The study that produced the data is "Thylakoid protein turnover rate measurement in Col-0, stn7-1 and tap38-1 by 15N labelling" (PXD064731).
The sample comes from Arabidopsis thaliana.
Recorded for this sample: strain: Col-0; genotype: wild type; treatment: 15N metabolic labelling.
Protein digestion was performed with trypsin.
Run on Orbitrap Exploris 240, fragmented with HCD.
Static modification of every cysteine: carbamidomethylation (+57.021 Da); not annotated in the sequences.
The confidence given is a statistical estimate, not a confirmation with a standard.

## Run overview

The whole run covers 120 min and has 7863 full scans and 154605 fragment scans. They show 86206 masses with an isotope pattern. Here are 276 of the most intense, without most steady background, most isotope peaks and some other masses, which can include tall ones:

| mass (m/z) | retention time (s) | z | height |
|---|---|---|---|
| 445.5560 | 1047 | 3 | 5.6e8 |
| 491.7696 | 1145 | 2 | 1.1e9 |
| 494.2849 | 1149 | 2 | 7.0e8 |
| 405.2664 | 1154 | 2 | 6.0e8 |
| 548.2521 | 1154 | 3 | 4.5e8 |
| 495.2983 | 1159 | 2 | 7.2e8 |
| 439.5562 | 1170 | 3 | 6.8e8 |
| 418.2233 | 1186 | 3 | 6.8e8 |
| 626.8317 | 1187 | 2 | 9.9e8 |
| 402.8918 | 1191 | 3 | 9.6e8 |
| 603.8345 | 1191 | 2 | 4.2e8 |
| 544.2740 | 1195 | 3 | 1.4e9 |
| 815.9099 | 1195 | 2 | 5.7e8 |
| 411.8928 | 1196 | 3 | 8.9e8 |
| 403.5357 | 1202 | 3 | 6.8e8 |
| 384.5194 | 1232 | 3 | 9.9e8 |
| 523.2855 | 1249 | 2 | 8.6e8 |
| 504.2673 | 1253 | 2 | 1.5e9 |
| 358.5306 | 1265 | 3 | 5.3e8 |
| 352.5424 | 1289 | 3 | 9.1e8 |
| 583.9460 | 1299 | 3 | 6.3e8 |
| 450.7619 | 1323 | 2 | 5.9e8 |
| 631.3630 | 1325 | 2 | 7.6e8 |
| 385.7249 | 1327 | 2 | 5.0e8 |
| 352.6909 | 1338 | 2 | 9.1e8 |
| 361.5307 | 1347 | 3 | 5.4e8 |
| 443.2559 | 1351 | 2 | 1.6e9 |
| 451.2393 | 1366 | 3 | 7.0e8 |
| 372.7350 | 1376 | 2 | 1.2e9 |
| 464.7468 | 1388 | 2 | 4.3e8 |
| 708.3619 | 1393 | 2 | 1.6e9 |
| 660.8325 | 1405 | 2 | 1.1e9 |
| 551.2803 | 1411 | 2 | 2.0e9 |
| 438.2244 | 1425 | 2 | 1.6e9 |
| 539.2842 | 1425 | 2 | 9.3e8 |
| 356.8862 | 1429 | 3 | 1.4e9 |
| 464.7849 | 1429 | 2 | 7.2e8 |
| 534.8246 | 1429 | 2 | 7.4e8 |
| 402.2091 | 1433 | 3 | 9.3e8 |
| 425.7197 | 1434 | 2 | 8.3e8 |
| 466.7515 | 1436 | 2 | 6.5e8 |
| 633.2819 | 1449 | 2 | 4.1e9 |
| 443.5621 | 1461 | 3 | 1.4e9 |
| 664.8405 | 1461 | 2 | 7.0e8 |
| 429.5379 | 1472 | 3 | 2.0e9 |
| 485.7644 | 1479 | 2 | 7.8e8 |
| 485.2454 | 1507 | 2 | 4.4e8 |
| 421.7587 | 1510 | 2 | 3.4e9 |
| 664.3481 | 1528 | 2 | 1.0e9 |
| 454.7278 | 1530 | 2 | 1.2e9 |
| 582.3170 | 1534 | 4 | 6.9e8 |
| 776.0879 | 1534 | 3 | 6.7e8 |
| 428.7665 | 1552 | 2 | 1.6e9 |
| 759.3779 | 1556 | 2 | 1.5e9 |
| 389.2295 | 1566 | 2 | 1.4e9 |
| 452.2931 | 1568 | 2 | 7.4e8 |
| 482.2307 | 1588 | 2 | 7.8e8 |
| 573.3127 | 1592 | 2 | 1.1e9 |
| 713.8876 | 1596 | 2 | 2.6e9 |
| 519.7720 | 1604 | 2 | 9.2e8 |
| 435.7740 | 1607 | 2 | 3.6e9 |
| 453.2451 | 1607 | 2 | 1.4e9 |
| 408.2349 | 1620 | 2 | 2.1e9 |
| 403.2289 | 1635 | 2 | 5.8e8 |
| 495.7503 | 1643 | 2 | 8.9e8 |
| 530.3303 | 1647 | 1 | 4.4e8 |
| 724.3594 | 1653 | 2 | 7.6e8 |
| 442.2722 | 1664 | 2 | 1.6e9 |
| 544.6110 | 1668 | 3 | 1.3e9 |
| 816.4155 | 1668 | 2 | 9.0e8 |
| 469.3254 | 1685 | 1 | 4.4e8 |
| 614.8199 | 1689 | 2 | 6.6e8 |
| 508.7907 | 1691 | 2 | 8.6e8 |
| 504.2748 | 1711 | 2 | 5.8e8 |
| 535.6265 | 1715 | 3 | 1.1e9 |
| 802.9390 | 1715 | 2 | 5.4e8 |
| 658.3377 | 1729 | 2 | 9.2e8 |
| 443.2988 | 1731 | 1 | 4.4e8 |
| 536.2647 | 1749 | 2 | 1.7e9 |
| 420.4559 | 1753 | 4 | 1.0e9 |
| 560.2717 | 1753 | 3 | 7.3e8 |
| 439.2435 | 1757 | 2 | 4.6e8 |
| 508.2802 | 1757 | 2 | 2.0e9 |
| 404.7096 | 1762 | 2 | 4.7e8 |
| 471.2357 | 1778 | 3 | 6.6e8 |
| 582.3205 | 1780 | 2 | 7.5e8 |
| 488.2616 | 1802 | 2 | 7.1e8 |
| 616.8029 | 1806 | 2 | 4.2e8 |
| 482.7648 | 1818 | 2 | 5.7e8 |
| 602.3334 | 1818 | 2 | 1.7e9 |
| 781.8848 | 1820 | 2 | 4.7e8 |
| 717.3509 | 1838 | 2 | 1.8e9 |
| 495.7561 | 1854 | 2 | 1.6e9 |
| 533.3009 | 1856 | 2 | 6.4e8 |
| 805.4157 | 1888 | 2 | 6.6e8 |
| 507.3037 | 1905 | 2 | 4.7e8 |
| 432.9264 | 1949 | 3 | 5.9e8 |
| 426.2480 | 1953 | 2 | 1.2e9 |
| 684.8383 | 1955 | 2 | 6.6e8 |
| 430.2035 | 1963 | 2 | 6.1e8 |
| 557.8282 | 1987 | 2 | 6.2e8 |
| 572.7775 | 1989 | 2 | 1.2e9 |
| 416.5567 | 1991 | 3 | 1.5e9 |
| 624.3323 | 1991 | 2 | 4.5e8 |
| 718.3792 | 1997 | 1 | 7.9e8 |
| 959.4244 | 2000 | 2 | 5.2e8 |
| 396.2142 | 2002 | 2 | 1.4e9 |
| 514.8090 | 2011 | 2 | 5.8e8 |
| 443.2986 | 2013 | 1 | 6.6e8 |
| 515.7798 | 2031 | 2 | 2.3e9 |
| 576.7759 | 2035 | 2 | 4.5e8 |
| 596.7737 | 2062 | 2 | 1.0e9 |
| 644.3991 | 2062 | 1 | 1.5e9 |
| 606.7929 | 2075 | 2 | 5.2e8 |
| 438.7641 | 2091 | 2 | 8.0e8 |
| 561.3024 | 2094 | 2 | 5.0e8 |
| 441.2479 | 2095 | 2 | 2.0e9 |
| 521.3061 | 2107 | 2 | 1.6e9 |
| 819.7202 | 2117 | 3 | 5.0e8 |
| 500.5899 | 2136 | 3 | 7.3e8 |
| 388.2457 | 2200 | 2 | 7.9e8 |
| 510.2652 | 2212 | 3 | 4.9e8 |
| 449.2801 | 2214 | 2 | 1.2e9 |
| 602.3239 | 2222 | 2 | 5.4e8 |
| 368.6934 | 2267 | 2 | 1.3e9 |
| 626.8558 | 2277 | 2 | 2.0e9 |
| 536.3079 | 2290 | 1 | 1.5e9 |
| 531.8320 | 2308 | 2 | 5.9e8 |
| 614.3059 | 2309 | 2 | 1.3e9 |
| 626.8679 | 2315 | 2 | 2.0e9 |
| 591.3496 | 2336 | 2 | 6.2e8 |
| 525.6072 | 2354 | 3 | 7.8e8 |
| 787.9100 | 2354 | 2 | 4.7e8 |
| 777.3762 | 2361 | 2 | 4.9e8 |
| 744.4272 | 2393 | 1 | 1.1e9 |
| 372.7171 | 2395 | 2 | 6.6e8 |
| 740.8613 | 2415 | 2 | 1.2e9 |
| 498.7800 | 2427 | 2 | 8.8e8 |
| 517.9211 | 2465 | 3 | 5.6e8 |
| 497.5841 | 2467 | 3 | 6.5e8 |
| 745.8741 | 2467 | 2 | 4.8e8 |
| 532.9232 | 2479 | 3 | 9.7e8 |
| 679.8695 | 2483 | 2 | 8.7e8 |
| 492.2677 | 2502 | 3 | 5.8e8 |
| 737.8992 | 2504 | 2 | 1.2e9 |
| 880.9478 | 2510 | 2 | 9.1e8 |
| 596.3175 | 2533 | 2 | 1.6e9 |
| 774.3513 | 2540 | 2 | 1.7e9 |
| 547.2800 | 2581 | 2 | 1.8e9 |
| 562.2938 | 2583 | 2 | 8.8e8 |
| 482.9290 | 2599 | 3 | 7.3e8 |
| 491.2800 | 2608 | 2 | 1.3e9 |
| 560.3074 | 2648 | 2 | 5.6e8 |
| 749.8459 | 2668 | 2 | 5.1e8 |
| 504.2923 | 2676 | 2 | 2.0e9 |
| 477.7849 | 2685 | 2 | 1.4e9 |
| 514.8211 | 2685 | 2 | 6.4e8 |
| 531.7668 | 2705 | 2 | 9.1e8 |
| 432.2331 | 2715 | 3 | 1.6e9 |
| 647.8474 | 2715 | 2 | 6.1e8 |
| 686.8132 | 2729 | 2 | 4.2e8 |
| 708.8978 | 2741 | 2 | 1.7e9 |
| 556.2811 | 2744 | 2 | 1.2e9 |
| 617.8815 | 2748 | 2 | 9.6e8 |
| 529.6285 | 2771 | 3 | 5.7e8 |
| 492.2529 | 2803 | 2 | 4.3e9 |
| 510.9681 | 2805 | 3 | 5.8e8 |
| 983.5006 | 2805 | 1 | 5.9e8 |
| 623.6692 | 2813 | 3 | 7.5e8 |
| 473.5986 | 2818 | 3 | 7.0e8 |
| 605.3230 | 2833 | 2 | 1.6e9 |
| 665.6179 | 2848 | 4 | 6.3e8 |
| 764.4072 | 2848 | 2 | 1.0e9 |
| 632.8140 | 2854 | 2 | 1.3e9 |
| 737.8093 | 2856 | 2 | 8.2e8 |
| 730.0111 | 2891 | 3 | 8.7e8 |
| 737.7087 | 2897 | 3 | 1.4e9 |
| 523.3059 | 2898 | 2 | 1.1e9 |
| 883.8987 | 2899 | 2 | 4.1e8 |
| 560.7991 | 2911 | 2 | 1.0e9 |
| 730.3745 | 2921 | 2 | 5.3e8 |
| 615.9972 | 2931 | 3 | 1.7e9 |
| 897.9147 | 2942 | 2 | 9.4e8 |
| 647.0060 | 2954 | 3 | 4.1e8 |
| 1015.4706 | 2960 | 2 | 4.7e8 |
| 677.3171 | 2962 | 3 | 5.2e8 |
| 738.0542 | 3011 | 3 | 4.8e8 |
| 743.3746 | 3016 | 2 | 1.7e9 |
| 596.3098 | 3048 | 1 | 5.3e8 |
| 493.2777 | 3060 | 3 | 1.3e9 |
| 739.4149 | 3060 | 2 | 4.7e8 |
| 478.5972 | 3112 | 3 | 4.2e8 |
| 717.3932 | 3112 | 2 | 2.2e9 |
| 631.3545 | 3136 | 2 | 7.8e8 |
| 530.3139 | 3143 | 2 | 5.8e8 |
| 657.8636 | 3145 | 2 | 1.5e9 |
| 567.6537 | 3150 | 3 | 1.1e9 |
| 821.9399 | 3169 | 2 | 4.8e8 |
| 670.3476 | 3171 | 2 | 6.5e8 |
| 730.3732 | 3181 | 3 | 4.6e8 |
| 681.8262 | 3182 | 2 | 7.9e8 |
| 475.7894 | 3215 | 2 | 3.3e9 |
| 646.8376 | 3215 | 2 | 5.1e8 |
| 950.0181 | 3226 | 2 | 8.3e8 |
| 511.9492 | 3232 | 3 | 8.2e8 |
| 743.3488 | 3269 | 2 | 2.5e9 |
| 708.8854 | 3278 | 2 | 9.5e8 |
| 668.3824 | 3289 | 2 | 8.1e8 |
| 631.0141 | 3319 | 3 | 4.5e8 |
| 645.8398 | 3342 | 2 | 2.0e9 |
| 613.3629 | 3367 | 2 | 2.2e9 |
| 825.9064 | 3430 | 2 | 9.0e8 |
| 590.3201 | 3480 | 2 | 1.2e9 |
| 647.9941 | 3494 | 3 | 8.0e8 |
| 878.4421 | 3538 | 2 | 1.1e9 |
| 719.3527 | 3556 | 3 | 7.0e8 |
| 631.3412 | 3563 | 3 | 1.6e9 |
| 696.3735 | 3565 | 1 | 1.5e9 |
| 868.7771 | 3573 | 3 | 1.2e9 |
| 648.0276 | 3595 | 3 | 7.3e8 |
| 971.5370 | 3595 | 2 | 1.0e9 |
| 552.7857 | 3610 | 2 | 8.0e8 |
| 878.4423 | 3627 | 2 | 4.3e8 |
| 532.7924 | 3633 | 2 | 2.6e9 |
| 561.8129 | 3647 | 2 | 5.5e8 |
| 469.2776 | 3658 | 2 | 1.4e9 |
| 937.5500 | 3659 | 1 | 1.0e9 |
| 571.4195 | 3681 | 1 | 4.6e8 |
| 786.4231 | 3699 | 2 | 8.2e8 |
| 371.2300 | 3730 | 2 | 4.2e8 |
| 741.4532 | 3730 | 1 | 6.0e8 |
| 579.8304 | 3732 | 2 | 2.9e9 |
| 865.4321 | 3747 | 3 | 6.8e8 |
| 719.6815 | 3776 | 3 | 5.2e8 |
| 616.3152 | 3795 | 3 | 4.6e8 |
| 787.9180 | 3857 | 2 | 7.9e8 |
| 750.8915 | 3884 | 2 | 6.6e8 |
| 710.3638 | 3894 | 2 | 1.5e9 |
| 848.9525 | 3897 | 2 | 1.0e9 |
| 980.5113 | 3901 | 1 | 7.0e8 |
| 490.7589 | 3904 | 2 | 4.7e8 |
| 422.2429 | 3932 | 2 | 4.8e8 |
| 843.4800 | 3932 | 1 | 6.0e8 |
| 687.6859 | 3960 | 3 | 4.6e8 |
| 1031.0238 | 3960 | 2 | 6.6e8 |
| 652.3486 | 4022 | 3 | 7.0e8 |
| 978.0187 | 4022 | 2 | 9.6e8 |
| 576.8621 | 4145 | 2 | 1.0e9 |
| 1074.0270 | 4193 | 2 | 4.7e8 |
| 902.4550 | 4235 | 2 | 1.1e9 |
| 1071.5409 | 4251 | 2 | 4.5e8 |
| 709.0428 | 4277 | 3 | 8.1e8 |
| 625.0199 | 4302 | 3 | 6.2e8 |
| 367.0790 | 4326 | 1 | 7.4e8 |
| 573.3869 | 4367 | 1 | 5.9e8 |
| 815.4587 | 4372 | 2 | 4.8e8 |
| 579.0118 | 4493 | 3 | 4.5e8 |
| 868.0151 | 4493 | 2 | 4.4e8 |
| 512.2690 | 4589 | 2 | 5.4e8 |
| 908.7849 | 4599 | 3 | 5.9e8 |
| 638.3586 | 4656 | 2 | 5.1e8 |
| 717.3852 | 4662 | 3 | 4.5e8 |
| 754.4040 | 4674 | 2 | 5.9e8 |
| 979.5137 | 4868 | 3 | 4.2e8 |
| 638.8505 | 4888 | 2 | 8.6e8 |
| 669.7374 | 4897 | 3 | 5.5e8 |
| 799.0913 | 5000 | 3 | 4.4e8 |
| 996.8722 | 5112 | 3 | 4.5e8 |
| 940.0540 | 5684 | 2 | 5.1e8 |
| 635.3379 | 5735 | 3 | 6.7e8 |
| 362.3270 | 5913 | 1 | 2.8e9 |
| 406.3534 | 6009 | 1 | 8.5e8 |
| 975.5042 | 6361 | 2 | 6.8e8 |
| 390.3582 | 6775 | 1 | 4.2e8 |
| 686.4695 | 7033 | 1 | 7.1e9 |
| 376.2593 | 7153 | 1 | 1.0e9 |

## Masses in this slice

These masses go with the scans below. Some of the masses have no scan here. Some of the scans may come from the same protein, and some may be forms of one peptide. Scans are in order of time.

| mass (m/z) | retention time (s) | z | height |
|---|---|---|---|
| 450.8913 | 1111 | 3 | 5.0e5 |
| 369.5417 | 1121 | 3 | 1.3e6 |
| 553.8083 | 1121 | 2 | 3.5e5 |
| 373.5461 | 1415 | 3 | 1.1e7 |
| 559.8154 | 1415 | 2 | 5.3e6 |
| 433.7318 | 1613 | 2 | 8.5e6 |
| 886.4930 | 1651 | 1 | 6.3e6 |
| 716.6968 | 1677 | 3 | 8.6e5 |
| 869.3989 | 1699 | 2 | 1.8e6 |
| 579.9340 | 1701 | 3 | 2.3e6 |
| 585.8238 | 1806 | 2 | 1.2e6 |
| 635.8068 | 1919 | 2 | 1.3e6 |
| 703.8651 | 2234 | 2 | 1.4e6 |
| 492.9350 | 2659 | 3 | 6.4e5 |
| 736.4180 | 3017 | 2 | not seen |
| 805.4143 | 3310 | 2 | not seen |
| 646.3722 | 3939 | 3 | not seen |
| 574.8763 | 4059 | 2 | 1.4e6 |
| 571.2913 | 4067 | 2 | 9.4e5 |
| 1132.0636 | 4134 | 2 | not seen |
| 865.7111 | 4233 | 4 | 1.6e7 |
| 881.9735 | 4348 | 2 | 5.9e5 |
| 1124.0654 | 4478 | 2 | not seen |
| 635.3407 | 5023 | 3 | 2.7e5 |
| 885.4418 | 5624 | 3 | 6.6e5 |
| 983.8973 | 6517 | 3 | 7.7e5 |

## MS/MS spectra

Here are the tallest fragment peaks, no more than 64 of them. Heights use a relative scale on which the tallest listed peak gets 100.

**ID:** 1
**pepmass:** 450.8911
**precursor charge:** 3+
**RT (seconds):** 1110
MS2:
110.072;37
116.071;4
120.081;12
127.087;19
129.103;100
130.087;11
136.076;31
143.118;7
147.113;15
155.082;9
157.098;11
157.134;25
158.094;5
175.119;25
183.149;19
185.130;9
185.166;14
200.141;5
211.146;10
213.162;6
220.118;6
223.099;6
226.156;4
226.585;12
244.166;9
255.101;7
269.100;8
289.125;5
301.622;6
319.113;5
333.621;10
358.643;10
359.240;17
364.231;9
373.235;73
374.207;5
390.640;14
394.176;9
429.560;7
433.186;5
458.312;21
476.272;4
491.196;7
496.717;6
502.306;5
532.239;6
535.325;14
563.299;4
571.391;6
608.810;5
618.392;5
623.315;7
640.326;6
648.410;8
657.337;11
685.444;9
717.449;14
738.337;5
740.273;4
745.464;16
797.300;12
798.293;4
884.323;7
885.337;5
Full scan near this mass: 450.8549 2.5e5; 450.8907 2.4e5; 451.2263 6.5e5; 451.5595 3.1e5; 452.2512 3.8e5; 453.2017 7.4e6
Assignments:
175.119 y1
359.240 y3
458.312 y4
571.391 y5
685.444 y6
476.272 y8(2+)
269.100 b4(2+)
333.621 b5(2+)
390.640 b6(2+)
496.717 b8(2+)
532.239 b9(2+)
158.094 y1-NH3
429.560 precursor-CH4SO(3+)
110.072 immonium H
Top hit: HM(+15.99)DHENIVAIR
P(correct): 0.99

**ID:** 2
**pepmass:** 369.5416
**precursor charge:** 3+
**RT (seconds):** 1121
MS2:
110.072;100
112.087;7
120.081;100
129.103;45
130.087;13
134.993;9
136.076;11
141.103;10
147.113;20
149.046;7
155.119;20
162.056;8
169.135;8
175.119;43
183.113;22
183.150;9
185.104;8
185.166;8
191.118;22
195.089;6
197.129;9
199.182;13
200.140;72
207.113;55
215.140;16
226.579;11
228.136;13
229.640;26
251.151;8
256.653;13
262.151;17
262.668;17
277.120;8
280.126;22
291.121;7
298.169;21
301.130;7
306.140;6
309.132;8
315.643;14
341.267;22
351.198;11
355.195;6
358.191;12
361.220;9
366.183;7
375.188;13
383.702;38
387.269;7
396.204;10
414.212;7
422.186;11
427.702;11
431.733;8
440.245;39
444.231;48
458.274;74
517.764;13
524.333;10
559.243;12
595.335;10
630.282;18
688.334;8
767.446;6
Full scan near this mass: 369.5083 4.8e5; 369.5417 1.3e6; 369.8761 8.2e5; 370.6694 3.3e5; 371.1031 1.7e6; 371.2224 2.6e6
Assignments:
175.119 y1
262.151 y2
361.220 y3
458.274 y4
229.640 y4(2+)
595.335 y5
298.169 y5(2+)
355.195 y6(2+)
383.702 y7(2+)
440.245 y8(2+)
228.136 b2
375.188 y7-NH3(2+)
431.733 y8-NH3(2+)
200.140 a2
309.132 GNH internal
110.072 immonium H
112.087 immonium R-NH3
Top hit: NLLGNHPVSR
P(correct): 0.99

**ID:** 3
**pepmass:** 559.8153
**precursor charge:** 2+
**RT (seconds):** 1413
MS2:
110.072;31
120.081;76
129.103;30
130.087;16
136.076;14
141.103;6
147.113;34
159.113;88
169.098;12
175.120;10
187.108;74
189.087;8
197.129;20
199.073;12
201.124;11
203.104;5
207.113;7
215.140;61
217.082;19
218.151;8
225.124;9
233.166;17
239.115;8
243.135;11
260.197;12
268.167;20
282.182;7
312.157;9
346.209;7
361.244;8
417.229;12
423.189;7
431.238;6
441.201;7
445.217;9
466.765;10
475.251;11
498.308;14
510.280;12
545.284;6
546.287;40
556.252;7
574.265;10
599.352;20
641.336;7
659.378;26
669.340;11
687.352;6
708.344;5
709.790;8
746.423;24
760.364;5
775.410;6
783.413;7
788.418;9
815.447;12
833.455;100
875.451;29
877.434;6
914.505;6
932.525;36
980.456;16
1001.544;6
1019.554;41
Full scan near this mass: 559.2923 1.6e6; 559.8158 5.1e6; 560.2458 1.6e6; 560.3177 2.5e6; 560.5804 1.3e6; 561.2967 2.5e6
Assignments:
147.113 y1
260.197 y2
361.244 y3
498.308 y4
599.352 y5
746.423 y6
833.455 y7
417.229 y7(2+)
932.525 y8
466.765 y8(2+)
1019.554 y9
510.280 y9(2+)
187.108 b2
129.103 y1-H2O
130.087 y1-NH3
815.447 y7-H2O
914.505 y8-H2O
1001.544 y9-H2O
169.098 b2-H2O
268.167 b3-H2O
159.113 a2
197.129 TI-H2O internal
215.140 TI internal
239.115 TH internal
110.072 immonium H
120.081 immonium F
Top hit: VSVSFTHTIK
P(correct): 0.99
Likely interfering peptide: ELSEIAEQAK, charge 2, m/z 559.29; its peaks: y2 218.151, b2 243.135, y3 346.209, y4 475.251, y5 546.287, y6 659.378, y7 788.418, y8 875.451

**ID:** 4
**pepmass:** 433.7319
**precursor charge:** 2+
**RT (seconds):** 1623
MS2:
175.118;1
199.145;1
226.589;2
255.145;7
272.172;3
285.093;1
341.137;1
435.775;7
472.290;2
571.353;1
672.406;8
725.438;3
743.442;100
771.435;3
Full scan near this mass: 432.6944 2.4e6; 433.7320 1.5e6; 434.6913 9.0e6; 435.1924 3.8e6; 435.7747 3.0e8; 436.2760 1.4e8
Assignments: nothing assigned
Top hit: unknown

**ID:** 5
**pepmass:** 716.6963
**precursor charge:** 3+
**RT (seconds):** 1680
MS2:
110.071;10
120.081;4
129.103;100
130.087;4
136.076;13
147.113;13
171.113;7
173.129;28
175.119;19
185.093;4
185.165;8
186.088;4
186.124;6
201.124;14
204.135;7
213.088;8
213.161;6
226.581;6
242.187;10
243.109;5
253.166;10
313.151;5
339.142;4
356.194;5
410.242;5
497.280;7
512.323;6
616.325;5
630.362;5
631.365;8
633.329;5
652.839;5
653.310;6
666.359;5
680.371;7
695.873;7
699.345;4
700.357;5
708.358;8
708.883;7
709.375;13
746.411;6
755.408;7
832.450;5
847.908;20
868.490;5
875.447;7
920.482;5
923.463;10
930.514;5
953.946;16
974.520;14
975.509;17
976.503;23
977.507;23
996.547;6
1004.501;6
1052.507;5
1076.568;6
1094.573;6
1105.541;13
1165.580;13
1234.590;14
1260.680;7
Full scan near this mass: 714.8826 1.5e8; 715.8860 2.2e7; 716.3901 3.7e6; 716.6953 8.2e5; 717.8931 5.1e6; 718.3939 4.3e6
Assignments:
147.113 y1
129.103 y1-H2O
130.087 y1-NH3
1076.568 y9-NH3
120.081 immonium F
136.076 immonium Y
Top hit: M(+15.99)YKNYPELLKALENMFK
P(correct): 0.30
Lower-ranked matches: QLVKNYPMRSSDESVTHR via the M+1 peak (0.20); VAVRCAVAMGEEGDMVVVAGK (0.15)

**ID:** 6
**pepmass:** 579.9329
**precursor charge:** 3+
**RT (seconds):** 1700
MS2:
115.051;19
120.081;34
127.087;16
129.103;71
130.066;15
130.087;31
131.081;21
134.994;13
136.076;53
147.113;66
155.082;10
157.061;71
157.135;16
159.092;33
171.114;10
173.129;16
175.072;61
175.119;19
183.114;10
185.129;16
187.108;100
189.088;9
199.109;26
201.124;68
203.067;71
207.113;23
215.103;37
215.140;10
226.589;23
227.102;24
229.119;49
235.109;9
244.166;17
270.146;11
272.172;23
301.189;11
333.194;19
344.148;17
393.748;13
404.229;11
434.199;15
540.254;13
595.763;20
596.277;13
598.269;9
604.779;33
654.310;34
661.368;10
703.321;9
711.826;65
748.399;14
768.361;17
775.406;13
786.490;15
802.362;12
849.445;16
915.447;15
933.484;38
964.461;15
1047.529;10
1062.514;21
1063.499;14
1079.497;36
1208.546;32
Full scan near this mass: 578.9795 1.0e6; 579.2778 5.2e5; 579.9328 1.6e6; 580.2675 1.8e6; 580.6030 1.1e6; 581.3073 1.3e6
Assignments:
147.113 y1
333.194 y2
404.229 y3
661.368 y5
748.399 y6
849.445 y7
964.461 y8
1079.497 y9
540.254 y9(2+)
1208.546 y10
604.779 y10(2+)
654.310 y11(2+)
711.826 y12(2+)
768.361 y13(2+)
203.067 b2
129.103 y1-H2O
130.087 y1-NH3
595.763 y10-H2O(2+)
703.321 y12-NH3(2+)
175.072 a2
344.148 DID internal
159.092 immonium W
Top hit: SDIDVEDDTSKEAWK
P(correct): 0.99

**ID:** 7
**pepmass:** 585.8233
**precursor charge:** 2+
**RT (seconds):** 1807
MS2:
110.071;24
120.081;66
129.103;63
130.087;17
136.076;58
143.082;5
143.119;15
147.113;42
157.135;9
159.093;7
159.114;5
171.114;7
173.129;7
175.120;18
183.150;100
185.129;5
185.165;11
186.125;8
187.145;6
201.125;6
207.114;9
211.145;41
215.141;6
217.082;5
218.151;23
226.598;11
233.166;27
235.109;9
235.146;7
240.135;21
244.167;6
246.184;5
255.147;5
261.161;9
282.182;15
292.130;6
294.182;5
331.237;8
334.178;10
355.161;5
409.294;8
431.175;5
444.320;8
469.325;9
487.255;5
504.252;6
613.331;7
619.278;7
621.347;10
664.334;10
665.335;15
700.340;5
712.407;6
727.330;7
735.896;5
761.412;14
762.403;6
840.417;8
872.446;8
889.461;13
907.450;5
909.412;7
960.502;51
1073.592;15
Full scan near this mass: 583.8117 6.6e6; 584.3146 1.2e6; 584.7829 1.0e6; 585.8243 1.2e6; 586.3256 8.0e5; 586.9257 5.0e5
Assignments:
147.113 y1
218.151 y2
331.237 y3
444.320 y4
761.412 y7
889.461 y8
960.502 y9
1073.592 y10
211.145 b2
282.182 b3
727.330 b7
840.417 b8
129.103 y1-H2O
130.087 y1-NH3
201.125 y2-NH3
872.446 y8-NH3
183.150 a2
Top hit: PLAQSDDLLAK
P(correct): 0.99

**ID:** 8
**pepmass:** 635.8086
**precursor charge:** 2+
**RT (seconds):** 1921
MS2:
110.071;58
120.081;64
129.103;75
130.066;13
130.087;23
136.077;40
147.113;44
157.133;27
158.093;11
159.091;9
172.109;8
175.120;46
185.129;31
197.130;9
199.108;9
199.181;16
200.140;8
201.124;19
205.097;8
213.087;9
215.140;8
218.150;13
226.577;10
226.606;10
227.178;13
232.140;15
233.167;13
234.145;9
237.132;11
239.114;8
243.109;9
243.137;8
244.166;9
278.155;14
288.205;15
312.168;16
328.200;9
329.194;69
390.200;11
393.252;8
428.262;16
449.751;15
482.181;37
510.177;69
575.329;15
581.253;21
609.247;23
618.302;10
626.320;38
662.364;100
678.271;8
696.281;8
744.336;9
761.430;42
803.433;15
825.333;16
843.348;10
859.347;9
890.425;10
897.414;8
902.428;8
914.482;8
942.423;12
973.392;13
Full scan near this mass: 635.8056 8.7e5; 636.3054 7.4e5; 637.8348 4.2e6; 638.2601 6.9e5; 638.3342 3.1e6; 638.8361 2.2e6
Assignments:
175.120 y1
232.140 y2
329.194 y3
428.262 y4
575.329 y5
662.364 y6
761.430 y7
449.751 y8(2+)
510.177 b4
609.247 b5
696.281 b6
843.348 b7
942.423 b8
158.093 y1-NH3
312.168 y3-NH3
678.271 b6-H2O
825.333 b7-H2O
482.181 a4
581.253 a5
197.130 VP internal
239.114 TH internal
110.071 immonium H
120.081 immonium F
Top hit: (-17.03)-QCTHVSFVPGR
P(correct): 0.98

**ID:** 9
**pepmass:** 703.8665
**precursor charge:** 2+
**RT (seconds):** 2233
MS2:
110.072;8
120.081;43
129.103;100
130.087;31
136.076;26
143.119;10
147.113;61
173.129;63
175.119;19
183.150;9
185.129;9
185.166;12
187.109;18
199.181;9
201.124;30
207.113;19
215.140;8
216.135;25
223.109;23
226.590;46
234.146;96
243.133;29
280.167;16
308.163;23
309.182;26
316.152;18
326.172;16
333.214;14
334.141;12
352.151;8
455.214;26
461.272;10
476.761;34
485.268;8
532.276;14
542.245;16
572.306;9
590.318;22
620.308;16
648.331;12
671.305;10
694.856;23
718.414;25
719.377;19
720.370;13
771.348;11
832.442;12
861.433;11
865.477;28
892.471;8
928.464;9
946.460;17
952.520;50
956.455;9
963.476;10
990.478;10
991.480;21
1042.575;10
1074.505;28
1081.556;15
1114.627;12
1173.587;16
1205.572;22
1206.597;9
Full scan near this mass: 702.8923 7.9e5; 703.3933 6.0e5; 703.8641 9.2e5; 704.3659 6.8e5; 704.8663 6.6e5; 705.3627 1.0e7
Assignments:
147.113 y1
234.146 y2
333.214 y3
461.272 y4
590.318 y5
718.414 y6
865.477 y7
952.520 y8
476.761 y8(2+)
1081.556 y9
326.172 b3
455.214 b4
542.245 b5
946.460 b8
1074.505 b9
1173.587 b10
129.103 y1-H2O
130.087 y1-NH3
216.135 y2-H2O
572.306 y5-H2O
532.276 y9-H2O(2+)
308.163 b3-H2O
671.305 b6-H2O
694.856 precursor-H2O(2+)
187.109 VS internal
215.140 TL internal
243.133 LE internal
120.081 immonium F
Top hit: (-17.03)-QTLESFKEQVSK
P(correct): 0.99

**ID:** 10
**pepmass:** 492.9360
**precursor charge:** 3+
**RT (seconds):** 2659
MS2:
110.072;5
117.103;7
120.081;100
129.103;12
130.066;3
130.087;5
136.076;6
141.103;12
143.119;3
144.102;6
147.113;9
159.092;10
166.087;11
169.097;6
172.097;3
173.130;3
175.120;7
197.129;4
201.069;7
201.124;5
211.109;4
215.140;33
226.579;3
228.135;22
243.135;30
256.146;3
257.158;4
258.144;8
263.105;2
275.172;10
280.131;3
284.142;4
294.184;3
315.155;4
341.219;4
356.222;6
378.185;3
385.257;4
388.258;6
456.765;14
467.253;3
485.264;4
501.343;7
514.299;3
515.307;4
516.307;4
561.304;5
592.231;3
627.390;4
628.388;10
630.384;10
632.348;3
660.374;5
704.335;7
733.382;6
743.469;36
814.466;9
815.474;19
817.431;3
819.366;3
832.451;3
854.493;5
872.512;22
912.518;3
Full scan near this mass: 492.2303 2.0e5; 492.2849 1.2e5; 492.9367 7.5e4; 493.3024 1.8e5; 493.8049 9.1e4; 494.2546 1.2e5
Assignments:
147.113 y1
275.172 y2
704.335 y5
817.431 y6
561.304 b5
660.374 b6
129.103 y1-H2O
130.087 y1-NH3
258.144 y2-NH3
485.264 y8-H2O(2+)
120.081 immonium F
159.092 immonium W
Top hit: KFVDAVLNEWQK
P(correct): 0.90
Likely interfering peptide: IELELLQK, charge 2, m/z 493.30; its peaks: b2 243.135, b3 356.222, y3 388.258, y4 501.343, y5 630.384, y6 743.469, y7 872.512

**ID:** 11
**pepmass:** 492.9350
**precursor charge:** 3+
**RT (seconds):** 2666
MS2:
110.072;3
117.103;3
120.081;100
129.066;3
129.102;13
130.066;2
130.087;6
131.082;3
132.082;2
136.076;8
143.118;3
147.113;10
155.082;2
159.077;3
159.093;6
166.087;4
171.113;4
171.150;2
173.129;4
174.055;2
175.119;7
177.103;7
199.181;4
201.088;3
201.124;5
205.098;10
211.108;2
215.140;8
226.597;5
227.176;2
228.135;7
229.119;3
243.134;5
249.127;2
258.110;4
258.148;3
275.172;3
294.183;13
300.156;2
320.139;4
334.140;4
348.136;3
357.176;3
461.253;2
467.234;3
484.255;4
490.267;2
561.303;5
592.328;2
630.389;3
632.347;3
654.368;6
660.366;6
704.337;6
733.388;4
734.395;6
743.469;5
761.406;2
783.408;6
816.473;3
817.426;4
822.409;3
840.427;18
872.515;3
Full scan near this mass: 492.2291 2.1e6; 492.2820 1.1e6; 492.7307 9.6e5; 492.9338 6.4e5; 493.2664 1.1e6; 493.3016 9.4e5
Same precursor as scan 10 and at about the same time. Shared peaks include scan 10's b5, b6, y1, y2, y5 and y6.
Assignments:
147.113 y1
275.172 y2
461.253 y3
704.337 y5
817.426 y6
490.267 b4
561.303 b5
660.366 b6
129.102 y1-H2O
130.087 y1-NH3
258.148 y2-NH3
357.176 LNE internal
120.081 immonium F
159.093 immonium W
Top hit: KFVDAVLNEWQK
P(correct): 0.99

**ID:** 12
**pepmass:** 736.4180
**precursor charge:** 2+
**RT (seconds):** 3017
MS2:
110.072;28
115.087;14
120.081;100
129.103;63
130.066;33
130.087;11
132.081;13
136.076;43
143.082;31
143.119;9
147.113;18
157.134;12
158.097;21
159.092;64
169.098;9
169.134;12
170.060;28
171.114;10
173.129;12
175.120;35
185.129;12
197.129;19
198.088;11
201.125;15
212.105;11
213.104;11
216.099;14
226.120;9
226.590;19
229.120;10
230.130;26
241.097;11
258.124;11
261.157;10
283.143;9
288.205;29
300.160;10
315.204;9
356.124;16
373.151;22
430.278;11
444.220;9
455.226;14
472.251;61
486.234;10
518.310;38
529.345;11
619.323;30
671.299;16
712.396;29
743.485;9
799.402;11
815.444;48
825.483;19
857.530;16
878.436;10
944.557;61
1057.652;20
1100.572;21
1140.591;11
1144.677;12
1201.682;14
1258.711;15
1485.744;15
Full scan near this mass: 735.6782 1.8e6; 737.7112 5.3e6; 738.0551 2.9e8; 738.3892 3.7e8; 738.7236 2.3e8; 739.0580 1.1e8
Assignments:
175.120 y1
430.278 y4
529.345 y5
743.485 y7
857.530 y8
944.557 y9
1057.652 y10
1144.677 y11
1201.682 y12
1258.711 y13
143.082 b2
115.087 a2
Top hit: AAAGGSLSNTLVALAR
P(correct): 0.99

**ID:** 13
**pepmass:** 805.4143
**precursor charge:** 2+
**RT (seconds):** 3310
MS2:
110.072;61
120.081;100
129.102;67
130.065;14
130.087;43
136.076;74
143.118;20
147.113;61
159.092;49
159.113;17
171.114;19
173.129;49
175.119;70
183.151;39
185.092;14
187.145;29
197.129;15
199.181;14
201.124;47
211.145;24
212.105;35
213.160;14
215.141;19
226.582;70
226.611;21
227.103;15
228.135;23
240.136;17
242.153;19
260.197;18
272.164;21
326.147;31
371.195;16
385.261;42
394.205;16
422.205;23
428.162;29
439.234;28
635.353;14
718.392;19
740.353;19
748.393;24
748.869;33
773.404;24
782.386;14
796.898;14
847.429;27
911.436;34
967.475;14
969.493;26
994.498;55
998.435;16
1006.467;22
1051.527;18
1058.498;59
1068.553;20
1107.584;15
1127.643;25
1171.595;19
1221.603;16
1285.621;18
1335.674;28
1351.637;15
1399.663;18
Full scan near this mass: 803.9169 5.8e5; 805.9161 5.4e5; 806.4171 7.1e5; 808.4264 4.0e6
Assignments:
175.119 y1
385.261 y3
635.353 y5
782.386 y6
911.436 y7
1058.498 y8
1171.595 y9
1285.621 y10
1399.663 y11
748.869 y12(2+)
211.145 b2
439.234 b4
718.392 y6-CH4SO
994.498 y8-CH4SO
1107.584 y9-CH4SO
1335.674 y11-CH4SO
740.353 y12-NH3(2+)
422.205 b4-NH3
183.151 a2
796.898 precursor-NH3(2+)
326.147 PNN internal
120.081 immonium F
136.076 immonium Y
Top hit: LPNNLFEM(+15.99)SYPLR
P(correct): 0.99

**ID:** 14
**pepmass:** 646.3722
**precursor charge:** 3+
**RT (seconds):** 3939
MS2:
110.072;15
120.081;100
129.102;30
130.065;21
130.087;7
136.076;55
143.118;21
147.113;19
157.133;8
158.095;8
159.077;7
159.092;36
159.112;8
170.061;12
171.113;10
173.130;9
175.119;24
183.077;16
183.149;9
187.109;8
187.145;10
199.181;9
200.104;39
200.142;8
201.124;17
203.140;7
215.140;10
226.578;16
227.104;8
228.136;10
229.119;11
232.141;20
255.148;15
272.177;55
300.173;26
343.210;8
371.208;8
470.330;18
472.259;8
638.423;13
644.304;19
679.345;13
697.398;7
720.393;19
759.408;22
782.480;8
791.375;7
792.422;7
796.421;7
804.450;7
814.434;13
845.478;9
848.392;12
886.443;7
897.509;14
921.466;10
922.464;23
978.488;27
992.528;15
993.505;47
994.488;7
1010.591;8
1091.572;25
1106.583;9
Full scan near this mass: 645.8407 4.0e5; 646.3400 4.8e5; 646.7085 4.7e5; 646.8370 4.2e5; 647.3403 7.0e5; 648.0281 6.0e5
Assignments:
147.113 y1
187.145 y3(2+)
470.330 y4
638.423 y6
782.480 y8
897.509 y9
1010.591 y10
229.119 b2
300.173 b5(2+)
814.434 b7
129.102 y1-H2O
130.087 y1-NH3
796.421 b7-H2O
201.124 a2
Top hit: DLKLENTLLDGSPAPLLK
P(correct): 0.99

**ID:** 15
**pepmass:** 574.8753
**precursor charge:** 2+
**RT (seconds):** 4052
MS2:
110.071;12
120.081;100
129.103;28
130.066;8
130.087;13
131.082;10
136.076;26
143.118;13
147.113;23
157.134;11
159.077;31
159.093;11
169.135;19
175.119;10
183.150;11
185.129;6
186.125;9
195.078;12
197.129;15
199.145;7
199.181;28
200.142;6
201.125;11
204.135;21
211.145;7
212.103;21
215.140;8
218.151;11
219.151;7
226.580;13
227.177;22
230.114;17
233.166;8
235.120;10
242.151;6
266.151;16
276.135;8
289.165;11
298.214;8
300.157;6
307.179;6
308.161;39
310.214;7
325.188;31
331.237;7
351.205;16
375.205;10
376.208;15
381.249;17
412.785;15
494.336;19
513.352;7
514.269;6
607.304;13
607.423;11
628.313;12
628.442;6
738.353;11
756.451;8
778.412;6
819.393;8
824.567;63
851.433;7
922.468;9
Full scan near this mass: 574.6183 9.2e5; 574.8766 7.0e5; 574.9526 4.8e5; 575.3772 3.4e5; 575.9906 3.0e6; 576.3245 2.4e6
Assignments:
147.113 y1
218.151 y2
331.237 y3
628.442 y6
824.567 y8
412.785 y8(2+)
212.103 b2
325.188 b3
129.103 y1-H2O
130.087 y1-NH3
200.142 y2-H2O
201.125 y2-NH3
195.078 b2-NH3
307.179 b3-H2O
308.161 b3-NH3
310.214 LPV internal
381.249 PVLA internal
494.336 PVLAI internal
607.423 PVLAIL internal
Top hit: NPLPVLAILAK
P(correct): 0.99
Likely interfering peptide: LLALMGMPFR, charge 2, m/z 574.82; its peaks: y1 175.119, b2 227.177, b3 298.214, y5 607.304, y7 851.433, y8 922.468

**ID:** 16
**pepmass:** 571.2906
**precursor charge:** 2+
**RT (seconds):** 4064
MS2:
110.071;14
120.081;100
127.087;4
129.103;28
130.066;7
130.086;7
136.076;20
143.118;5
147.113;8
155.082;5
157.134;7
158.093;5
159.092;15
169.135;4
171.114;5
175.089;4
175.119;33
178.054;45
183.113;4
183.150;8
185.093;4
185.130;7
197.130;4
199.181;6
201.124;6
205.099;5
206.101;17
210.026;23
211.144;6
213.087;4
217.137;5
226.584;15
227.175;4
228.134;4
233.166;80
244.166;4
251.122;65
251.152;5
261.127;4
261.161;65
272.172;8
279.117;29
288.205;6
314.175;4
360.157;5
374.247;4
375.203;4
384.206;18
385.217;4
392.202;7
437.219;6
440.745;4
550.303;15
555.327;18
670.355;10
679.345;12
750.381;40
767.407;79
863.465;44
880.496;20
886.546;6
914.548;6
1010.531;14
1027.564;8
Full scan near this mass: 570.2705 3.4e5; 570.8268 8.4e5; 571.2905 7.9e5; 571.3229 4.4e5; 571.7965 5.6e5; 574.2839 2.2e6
Assignments:
175.119 y1
437.219 y3
550.303 y4
679.345 y5
750.381 y6
863.465 y7
1010.531 y8
279.117 b2
392.202 b3
158.093 y1-NH3
251.122 a2
314.175 LAE internal
120.081 immonium F
Top hit: MFLAEIFDR
P(correct): 0.99

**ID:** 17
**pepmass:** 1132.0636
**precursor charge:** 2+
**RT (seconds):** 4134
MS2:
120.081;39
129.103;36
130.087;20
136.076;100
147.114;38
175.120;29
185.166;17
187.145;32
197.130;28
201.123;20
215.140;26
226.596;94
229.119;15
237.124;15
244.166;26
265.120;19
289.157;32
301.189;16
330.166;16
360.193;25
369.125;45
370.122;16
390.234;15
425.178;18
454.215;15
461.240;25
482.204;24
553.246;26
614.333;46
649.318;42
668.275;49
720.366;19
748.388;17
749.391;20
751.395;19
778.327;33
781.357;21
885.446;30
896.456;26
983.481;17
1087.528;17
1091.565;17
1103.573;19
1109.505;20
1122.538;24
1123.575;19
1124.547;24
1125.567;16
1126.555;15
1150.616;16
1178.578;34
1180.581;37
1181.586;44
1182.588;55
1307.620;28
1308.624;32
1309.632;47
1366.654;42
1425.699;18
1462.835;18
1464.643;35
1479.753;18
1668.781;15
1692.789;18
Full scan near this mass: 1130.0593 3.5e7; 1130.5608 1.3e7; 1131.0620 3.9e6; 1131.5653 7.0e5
Assignments:
147.114 y1
896.456 y8
983.481 y9
1309.632 y12
1366.654 y13
1479.753 y14
425.178 b3
129.103 y1-H2O
130.087 y1-NH3
720.366 b6-CH4SO
360.193 VM(+15.99)I internal
120.081 immonium F
136.076 immonium Y
Top hit: YFNVM(+15.99)ILGPTQSPYEGGVFK
P(correct): 0.90

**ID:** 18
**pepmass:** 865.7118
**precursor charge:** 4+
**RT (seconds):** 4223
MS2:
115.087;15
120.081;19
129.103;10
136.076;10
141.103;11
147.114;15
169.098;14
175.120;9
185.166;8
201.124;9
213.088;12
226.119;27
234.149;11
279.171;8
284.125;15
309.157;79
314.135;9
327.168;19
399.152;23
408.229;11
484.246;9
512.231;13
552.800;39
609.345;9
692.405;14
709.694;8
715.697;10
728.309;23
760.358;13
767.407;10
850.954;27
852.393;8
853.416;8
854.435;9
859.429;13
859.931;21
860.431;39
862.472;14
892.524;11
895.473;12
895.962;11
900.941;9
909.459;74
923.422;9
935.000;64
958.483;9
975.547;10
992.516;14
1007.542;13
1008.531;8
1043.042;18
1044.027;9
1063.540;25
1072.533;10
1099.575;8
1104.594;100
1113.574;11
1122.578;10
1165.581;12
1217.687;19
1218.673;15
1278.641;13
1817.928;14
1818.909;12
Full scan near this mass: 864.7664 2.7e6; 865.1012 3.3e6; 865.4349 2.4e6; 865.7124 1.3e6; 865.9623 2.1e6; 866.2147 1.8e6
Assignments: nothing assigned
Top hit: not identified

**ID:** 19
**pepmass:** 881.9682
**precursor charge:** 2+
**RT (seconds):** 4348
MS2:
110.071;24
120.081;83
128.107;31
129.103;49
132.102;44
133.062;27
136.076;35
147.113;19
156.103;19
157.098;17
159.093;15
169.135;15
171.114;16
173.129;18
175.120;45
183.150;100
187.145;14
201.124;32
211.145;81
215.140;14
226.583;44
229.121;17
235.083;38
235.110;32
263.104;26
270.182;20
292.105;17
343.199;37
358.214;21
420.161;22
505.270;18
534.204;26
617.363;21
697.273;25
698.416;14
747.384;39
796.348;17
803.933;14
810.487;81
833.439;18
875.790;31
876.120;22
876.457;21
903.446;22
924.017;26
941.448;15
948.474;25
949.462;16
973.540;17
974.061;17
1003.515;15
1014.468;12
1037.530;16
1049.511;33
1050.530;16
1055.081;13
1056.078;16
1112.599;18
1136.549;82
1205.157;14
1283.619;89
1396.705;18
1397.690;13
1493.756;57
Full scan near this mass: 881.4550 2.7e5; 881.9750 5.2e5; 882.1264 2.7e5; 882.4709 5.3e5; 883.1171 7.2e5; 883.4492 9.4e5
Assignments:
175.120 y1
617.363 y5
833.439 y7
948.474 y8
1049.511 y9
1136.549 y10
1283.619 y11
1396.705 y12
1493.756 y13
747.384 y13(2+)
803.933 y14(2+)
157.098 b2
270.182 b3
129.103 a2
358.214 PLF internal
120.081 immonium F
Top hit: GVLPLFSTDTDSLIER
P(correct): 0.99

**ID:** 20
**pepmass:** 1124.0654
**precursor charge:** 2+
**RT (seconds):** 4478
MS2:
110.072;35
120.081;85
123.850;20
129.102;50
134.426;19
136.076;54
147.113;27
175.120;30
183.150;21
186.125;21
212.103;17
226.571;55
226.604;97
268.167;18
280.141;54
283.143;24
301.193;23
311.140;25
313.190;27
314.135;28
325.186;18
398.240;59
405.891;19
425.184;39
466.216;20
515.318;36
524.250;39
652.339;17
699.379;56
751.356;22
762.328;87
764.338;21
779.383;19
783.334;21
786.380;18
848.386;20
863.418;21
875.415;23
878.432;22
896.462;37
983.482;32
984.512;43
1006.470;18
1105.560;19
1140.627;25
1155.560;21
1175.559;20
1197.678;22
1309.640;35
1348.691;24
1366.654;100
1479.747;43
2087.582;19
Compared with scan 17, this peptide measures about 16.00 Da lighter. The peaks in common include that scan's b3, y1, y8, y9, y12, y13 and y14.
Assignments:
147.113 y1
896.462 y8
983.482 y9
1309.640 y12
1366.654 y13
1479.747 y14
311.140 b2
425.184 b3
524.250 b4
129.102 y1-H2O
878.432 y8-H2O
751.356 b6-NH3
283.143 a2
268.167 LGP internal
120.081 immonium F
136.076 immonium Y
Top hit: YFNVMILGPTQSPYEGGVFK
P(correct): 0.90

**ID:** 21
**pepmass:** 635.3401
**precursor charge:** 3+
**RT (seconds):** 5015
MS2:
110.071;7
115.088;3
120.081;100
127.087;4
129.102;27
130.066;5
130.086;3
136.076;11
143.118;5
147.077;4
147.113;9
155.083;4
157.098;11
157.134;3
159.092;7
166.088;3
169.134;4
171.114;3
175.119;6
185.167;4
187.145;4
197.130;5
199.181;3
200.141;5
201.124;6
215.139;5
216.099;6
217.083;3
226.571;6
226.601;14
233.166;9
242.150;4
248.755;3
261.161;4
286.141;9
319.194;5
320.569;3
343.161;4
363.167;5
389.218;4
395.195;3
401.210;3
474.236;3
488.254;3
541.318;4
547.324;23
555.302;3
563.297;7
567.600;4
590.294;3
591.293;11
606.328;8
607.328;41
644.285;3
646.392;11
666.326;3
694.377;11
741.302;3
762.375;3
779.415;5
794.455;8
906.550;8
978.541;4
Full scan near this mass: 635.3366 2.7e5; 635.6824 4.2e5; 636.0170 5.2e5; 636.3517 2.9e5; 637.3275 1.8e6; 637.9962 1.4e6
Assignments:
147.113 y1
319.194 y3
694.377 y6
978.541 y9
563.297 y10(2+)
261.161 b2
389.218 b3
666.326 b5
779.415 b6
129.102 y1-H2O
130.086 y1-NH3
200.141 y2-H2O
201.124 y2-NH3
762.375 b6-NH3
233.166 a2
120.081 immonium F
136.076 immonium Y
Top hit: FIQYNIFGNIFEVTAK
P(correct): 0.99

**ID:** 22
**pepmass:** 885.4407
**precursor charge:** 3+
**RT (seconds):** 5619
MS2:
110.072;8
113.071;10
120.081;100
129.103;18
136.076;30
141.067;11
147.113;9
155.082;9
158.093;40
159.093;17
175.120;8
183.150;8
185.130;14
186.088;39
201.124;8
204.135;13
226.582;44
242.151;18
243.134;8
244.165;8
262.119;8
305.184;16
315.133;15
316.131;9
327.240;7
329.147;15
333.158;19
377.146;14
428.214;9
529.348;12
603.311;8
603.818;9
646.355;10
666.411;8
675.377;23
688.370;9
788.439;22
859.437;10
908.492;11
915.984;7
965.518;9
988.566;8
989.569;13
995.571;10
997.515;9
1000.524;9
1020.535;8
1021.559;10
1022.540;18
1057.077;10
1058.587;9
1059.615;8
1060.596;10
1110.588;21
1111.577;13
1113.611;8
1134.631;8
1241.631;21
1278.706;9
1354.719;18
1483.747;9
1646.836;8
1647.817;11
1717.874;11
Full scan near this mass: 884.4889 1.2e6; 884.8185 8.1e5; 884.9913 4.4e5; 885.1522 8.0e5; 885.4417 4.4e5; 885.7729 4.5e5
Assignments:
175.120 y1
529.348 y4
666.411 y5
995.571 y8
1110.588 y9
1241.631 y10
1354.719 y11
1483.747 y12
1646.836 y13
1717.874 y14
859.437 y14(2+)
915.984 y15(2+)
997.515 y16(2+)
186.088 b2
333.158 b3
316.131 b3-NH3
158.093 a2
185.130 IA internal
242.151 QI internal
243.134 EL internal
262.119 FN internal
329.147 NDV internal
377.146 FND internal
110.072 immonium H
120.081 immonium F
136.076 immonium Y
Top hit: NAFNDVYIAYELMDTDLHQIIR
P(correct): 0.99
Likely interfering peptide: ANELFVGRVAM(+15.99)IGFAASLLGEALTGK, charge 3, m/z 884.49; its peaks: y1 147.113, y2 204.135, y3 305.184, b3 315.133, b4 428.214, y10 988.566, y11 1059.615

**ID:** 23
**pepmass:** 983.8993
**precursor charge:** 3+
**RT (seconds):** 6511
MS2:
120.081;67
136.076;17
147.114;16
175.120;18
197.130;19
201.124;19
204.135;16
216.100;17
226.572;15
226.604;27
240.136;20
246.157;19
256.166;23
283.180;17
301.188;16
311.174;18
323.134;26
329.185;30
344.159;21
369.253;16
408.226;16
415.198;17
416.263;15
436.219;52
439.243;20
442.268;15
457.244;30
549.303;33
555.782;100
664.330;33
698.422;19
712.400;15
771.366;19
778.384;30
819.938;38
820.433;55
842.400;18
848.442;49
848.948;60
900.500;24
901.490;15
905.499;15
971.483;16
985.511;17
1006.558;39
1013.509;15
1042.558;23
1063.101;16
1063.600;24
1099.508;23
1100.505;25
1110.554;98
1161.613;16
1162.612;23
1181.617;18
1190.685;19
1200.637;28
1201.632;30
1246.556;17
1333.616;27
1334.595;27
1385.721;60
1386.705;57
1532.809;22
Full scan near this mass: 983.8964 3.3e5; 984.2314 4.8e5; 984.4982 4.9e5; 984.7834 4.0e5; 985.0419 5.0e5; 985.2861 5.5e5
Assignments:
147.114 y1
204.135 y2
1532.809 y14
901.490 y17(2+)
1006.558 y19(2+)
1063.101 y20(2+)
1190.685 y23(2+)
201.124 b2
329.185 b4
457.244 b5
712.400 b8
240.136 b3-H2O
311.174 b4-H2O
301.188 a4
216.100 SGA internal
256.166 LAA internal
344.159 SGAQ internal
369.253 LAAI internal
120.081 immonium F
1063.600 y20(2+) iso1
Top hit: ISGAQLAAILPLAVVHTLGNLFTNMSLGK
P(correct): 0.90

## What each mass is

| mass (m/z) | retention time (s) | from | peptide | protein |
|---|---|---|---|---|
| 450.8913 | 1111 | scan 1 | HM(+15.99)DHENIVAIR | MPK6 |
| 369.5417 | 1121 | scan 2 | NLLGNHPVSR | RING-type domain-containing protein (A0A654EU98) |
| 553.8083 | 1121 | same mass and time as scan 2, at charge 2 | NLLGNHPVSR | RING-type domain-containing protein (A0A654EU98) |
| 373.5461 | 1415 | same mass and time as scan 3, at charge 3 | VSVSFTHTIK | PPT1 |
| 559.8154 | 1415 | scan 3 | VSVSFTHTIK | PPT1 |
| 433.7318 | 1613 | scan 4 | not assigned | - |
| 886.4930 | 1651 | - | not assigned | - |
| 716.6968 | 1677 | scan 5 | M(+15.99)YKNYPELLKALENMFK (only a guess) | - |
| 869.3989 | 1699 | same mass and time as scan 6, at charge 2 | SDIDVEDDTSKEAWK | FAX3 |
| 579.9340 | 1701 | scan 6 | SDIDVEDDTSKEAWK | FAX3 |
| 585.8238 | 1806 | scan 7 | PLAQSDDLLAK | Protein RETICULATA-RELATED 1, chloroplastic (A0A654G4D5) |
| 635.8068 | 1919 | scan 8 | (-17.03)-QCTHVSFVPGR | NOT10 |
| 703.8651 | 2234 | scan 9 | (-17.03)-QTLESFKEQVSK | FAX3 |
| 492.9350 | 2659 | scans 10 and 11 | KFVDAVLNEWQK | Protein RETICULATA-RELATED 1, chloroplastic (A0A654G4D5) |
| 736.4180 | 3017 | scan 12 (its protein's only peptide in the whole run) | AAAGGSLSNTLVALAR | Carbohydrate kinase PfkB domain-containing protein (A0A5S9XWE6) (rests on one peptide) |
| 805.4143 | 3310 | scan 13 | LPNNLFEM(+15.99)SYPLR | Protein RETICULATA-RELATED 1, chloroplastic (A0A654G4D5) |
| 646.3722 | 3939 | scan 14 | DLKLENTLLDGSPAPLLK | SRK2G (or a close relative) |
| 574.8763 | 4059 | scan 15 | NPLPVLAILAK | Uncharacterized protein At2g25800 (O82317) |
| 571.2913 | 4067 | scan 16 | MFLAEIFDR | Protein RETICULATA-RELATED 1, chloroplastic (A0A654G4D5) |
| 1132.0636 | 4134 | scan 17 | YFNVM(+15.99)ILGPTQSPYEGGVFK | UBC35 (or a close relative) |
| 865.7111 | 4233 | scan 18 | not assigned | - |
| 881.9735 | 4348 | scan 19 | GVLPLFSTDTDSLIER | Uncharacterized protein At2g25800 (O82317) |
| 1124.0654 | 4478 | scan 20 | YFNVMILGPTQSPYEGGVFK | UBC35 (or a close relative) |
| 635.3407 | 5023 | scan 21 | FIQYNIFGNIFEVTAK | MPK6 |
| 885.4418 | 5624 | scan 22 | NAFNDVYIAYELMDTDLHQIIR | MPK6 |
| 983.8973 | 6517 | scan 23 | ISGAQLAAILPLAVVHTLGNLFTNMSLGK | PPT1 |

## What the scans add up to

- Scans 1, 21 and 22: 3 peptides of Mitogen-activated protein kinase 6 (MPK6, Q39026). These scans cover residues 46-61, 116-126 and 135-156 of its 395 residues.
- Scans 3 and 23: 2 peptides of Phosphoenolpyruvate/phosphate translocator 1, chloroplastic (PPT1, Q8RXN3). These scans cover residues 165-203 of its 408 residues.
- Scans 6 and 9: 2 peptides of Protein FATTY ACID EXPORT 3, chloroplastic (FAX3, Q9ZVH7). These scans cover residues 93-119 of its 335 residues.
- Scans 7, 10, 11, 13 and 16: 4 peptides of Protein RETICULATA-RELATED 1, chloroplastic (AN1_LOCUS23219, A0A654G4D5). These scans cover residues 166-186, 320-332 and 451-461 of its 521 residues.
- Scans 15 and 19: 2 peptides of Uncharacterized protein At2g25800 (At2g25800, O82317). These scans cover residues 485-495 and 918-933 of its 993 residues.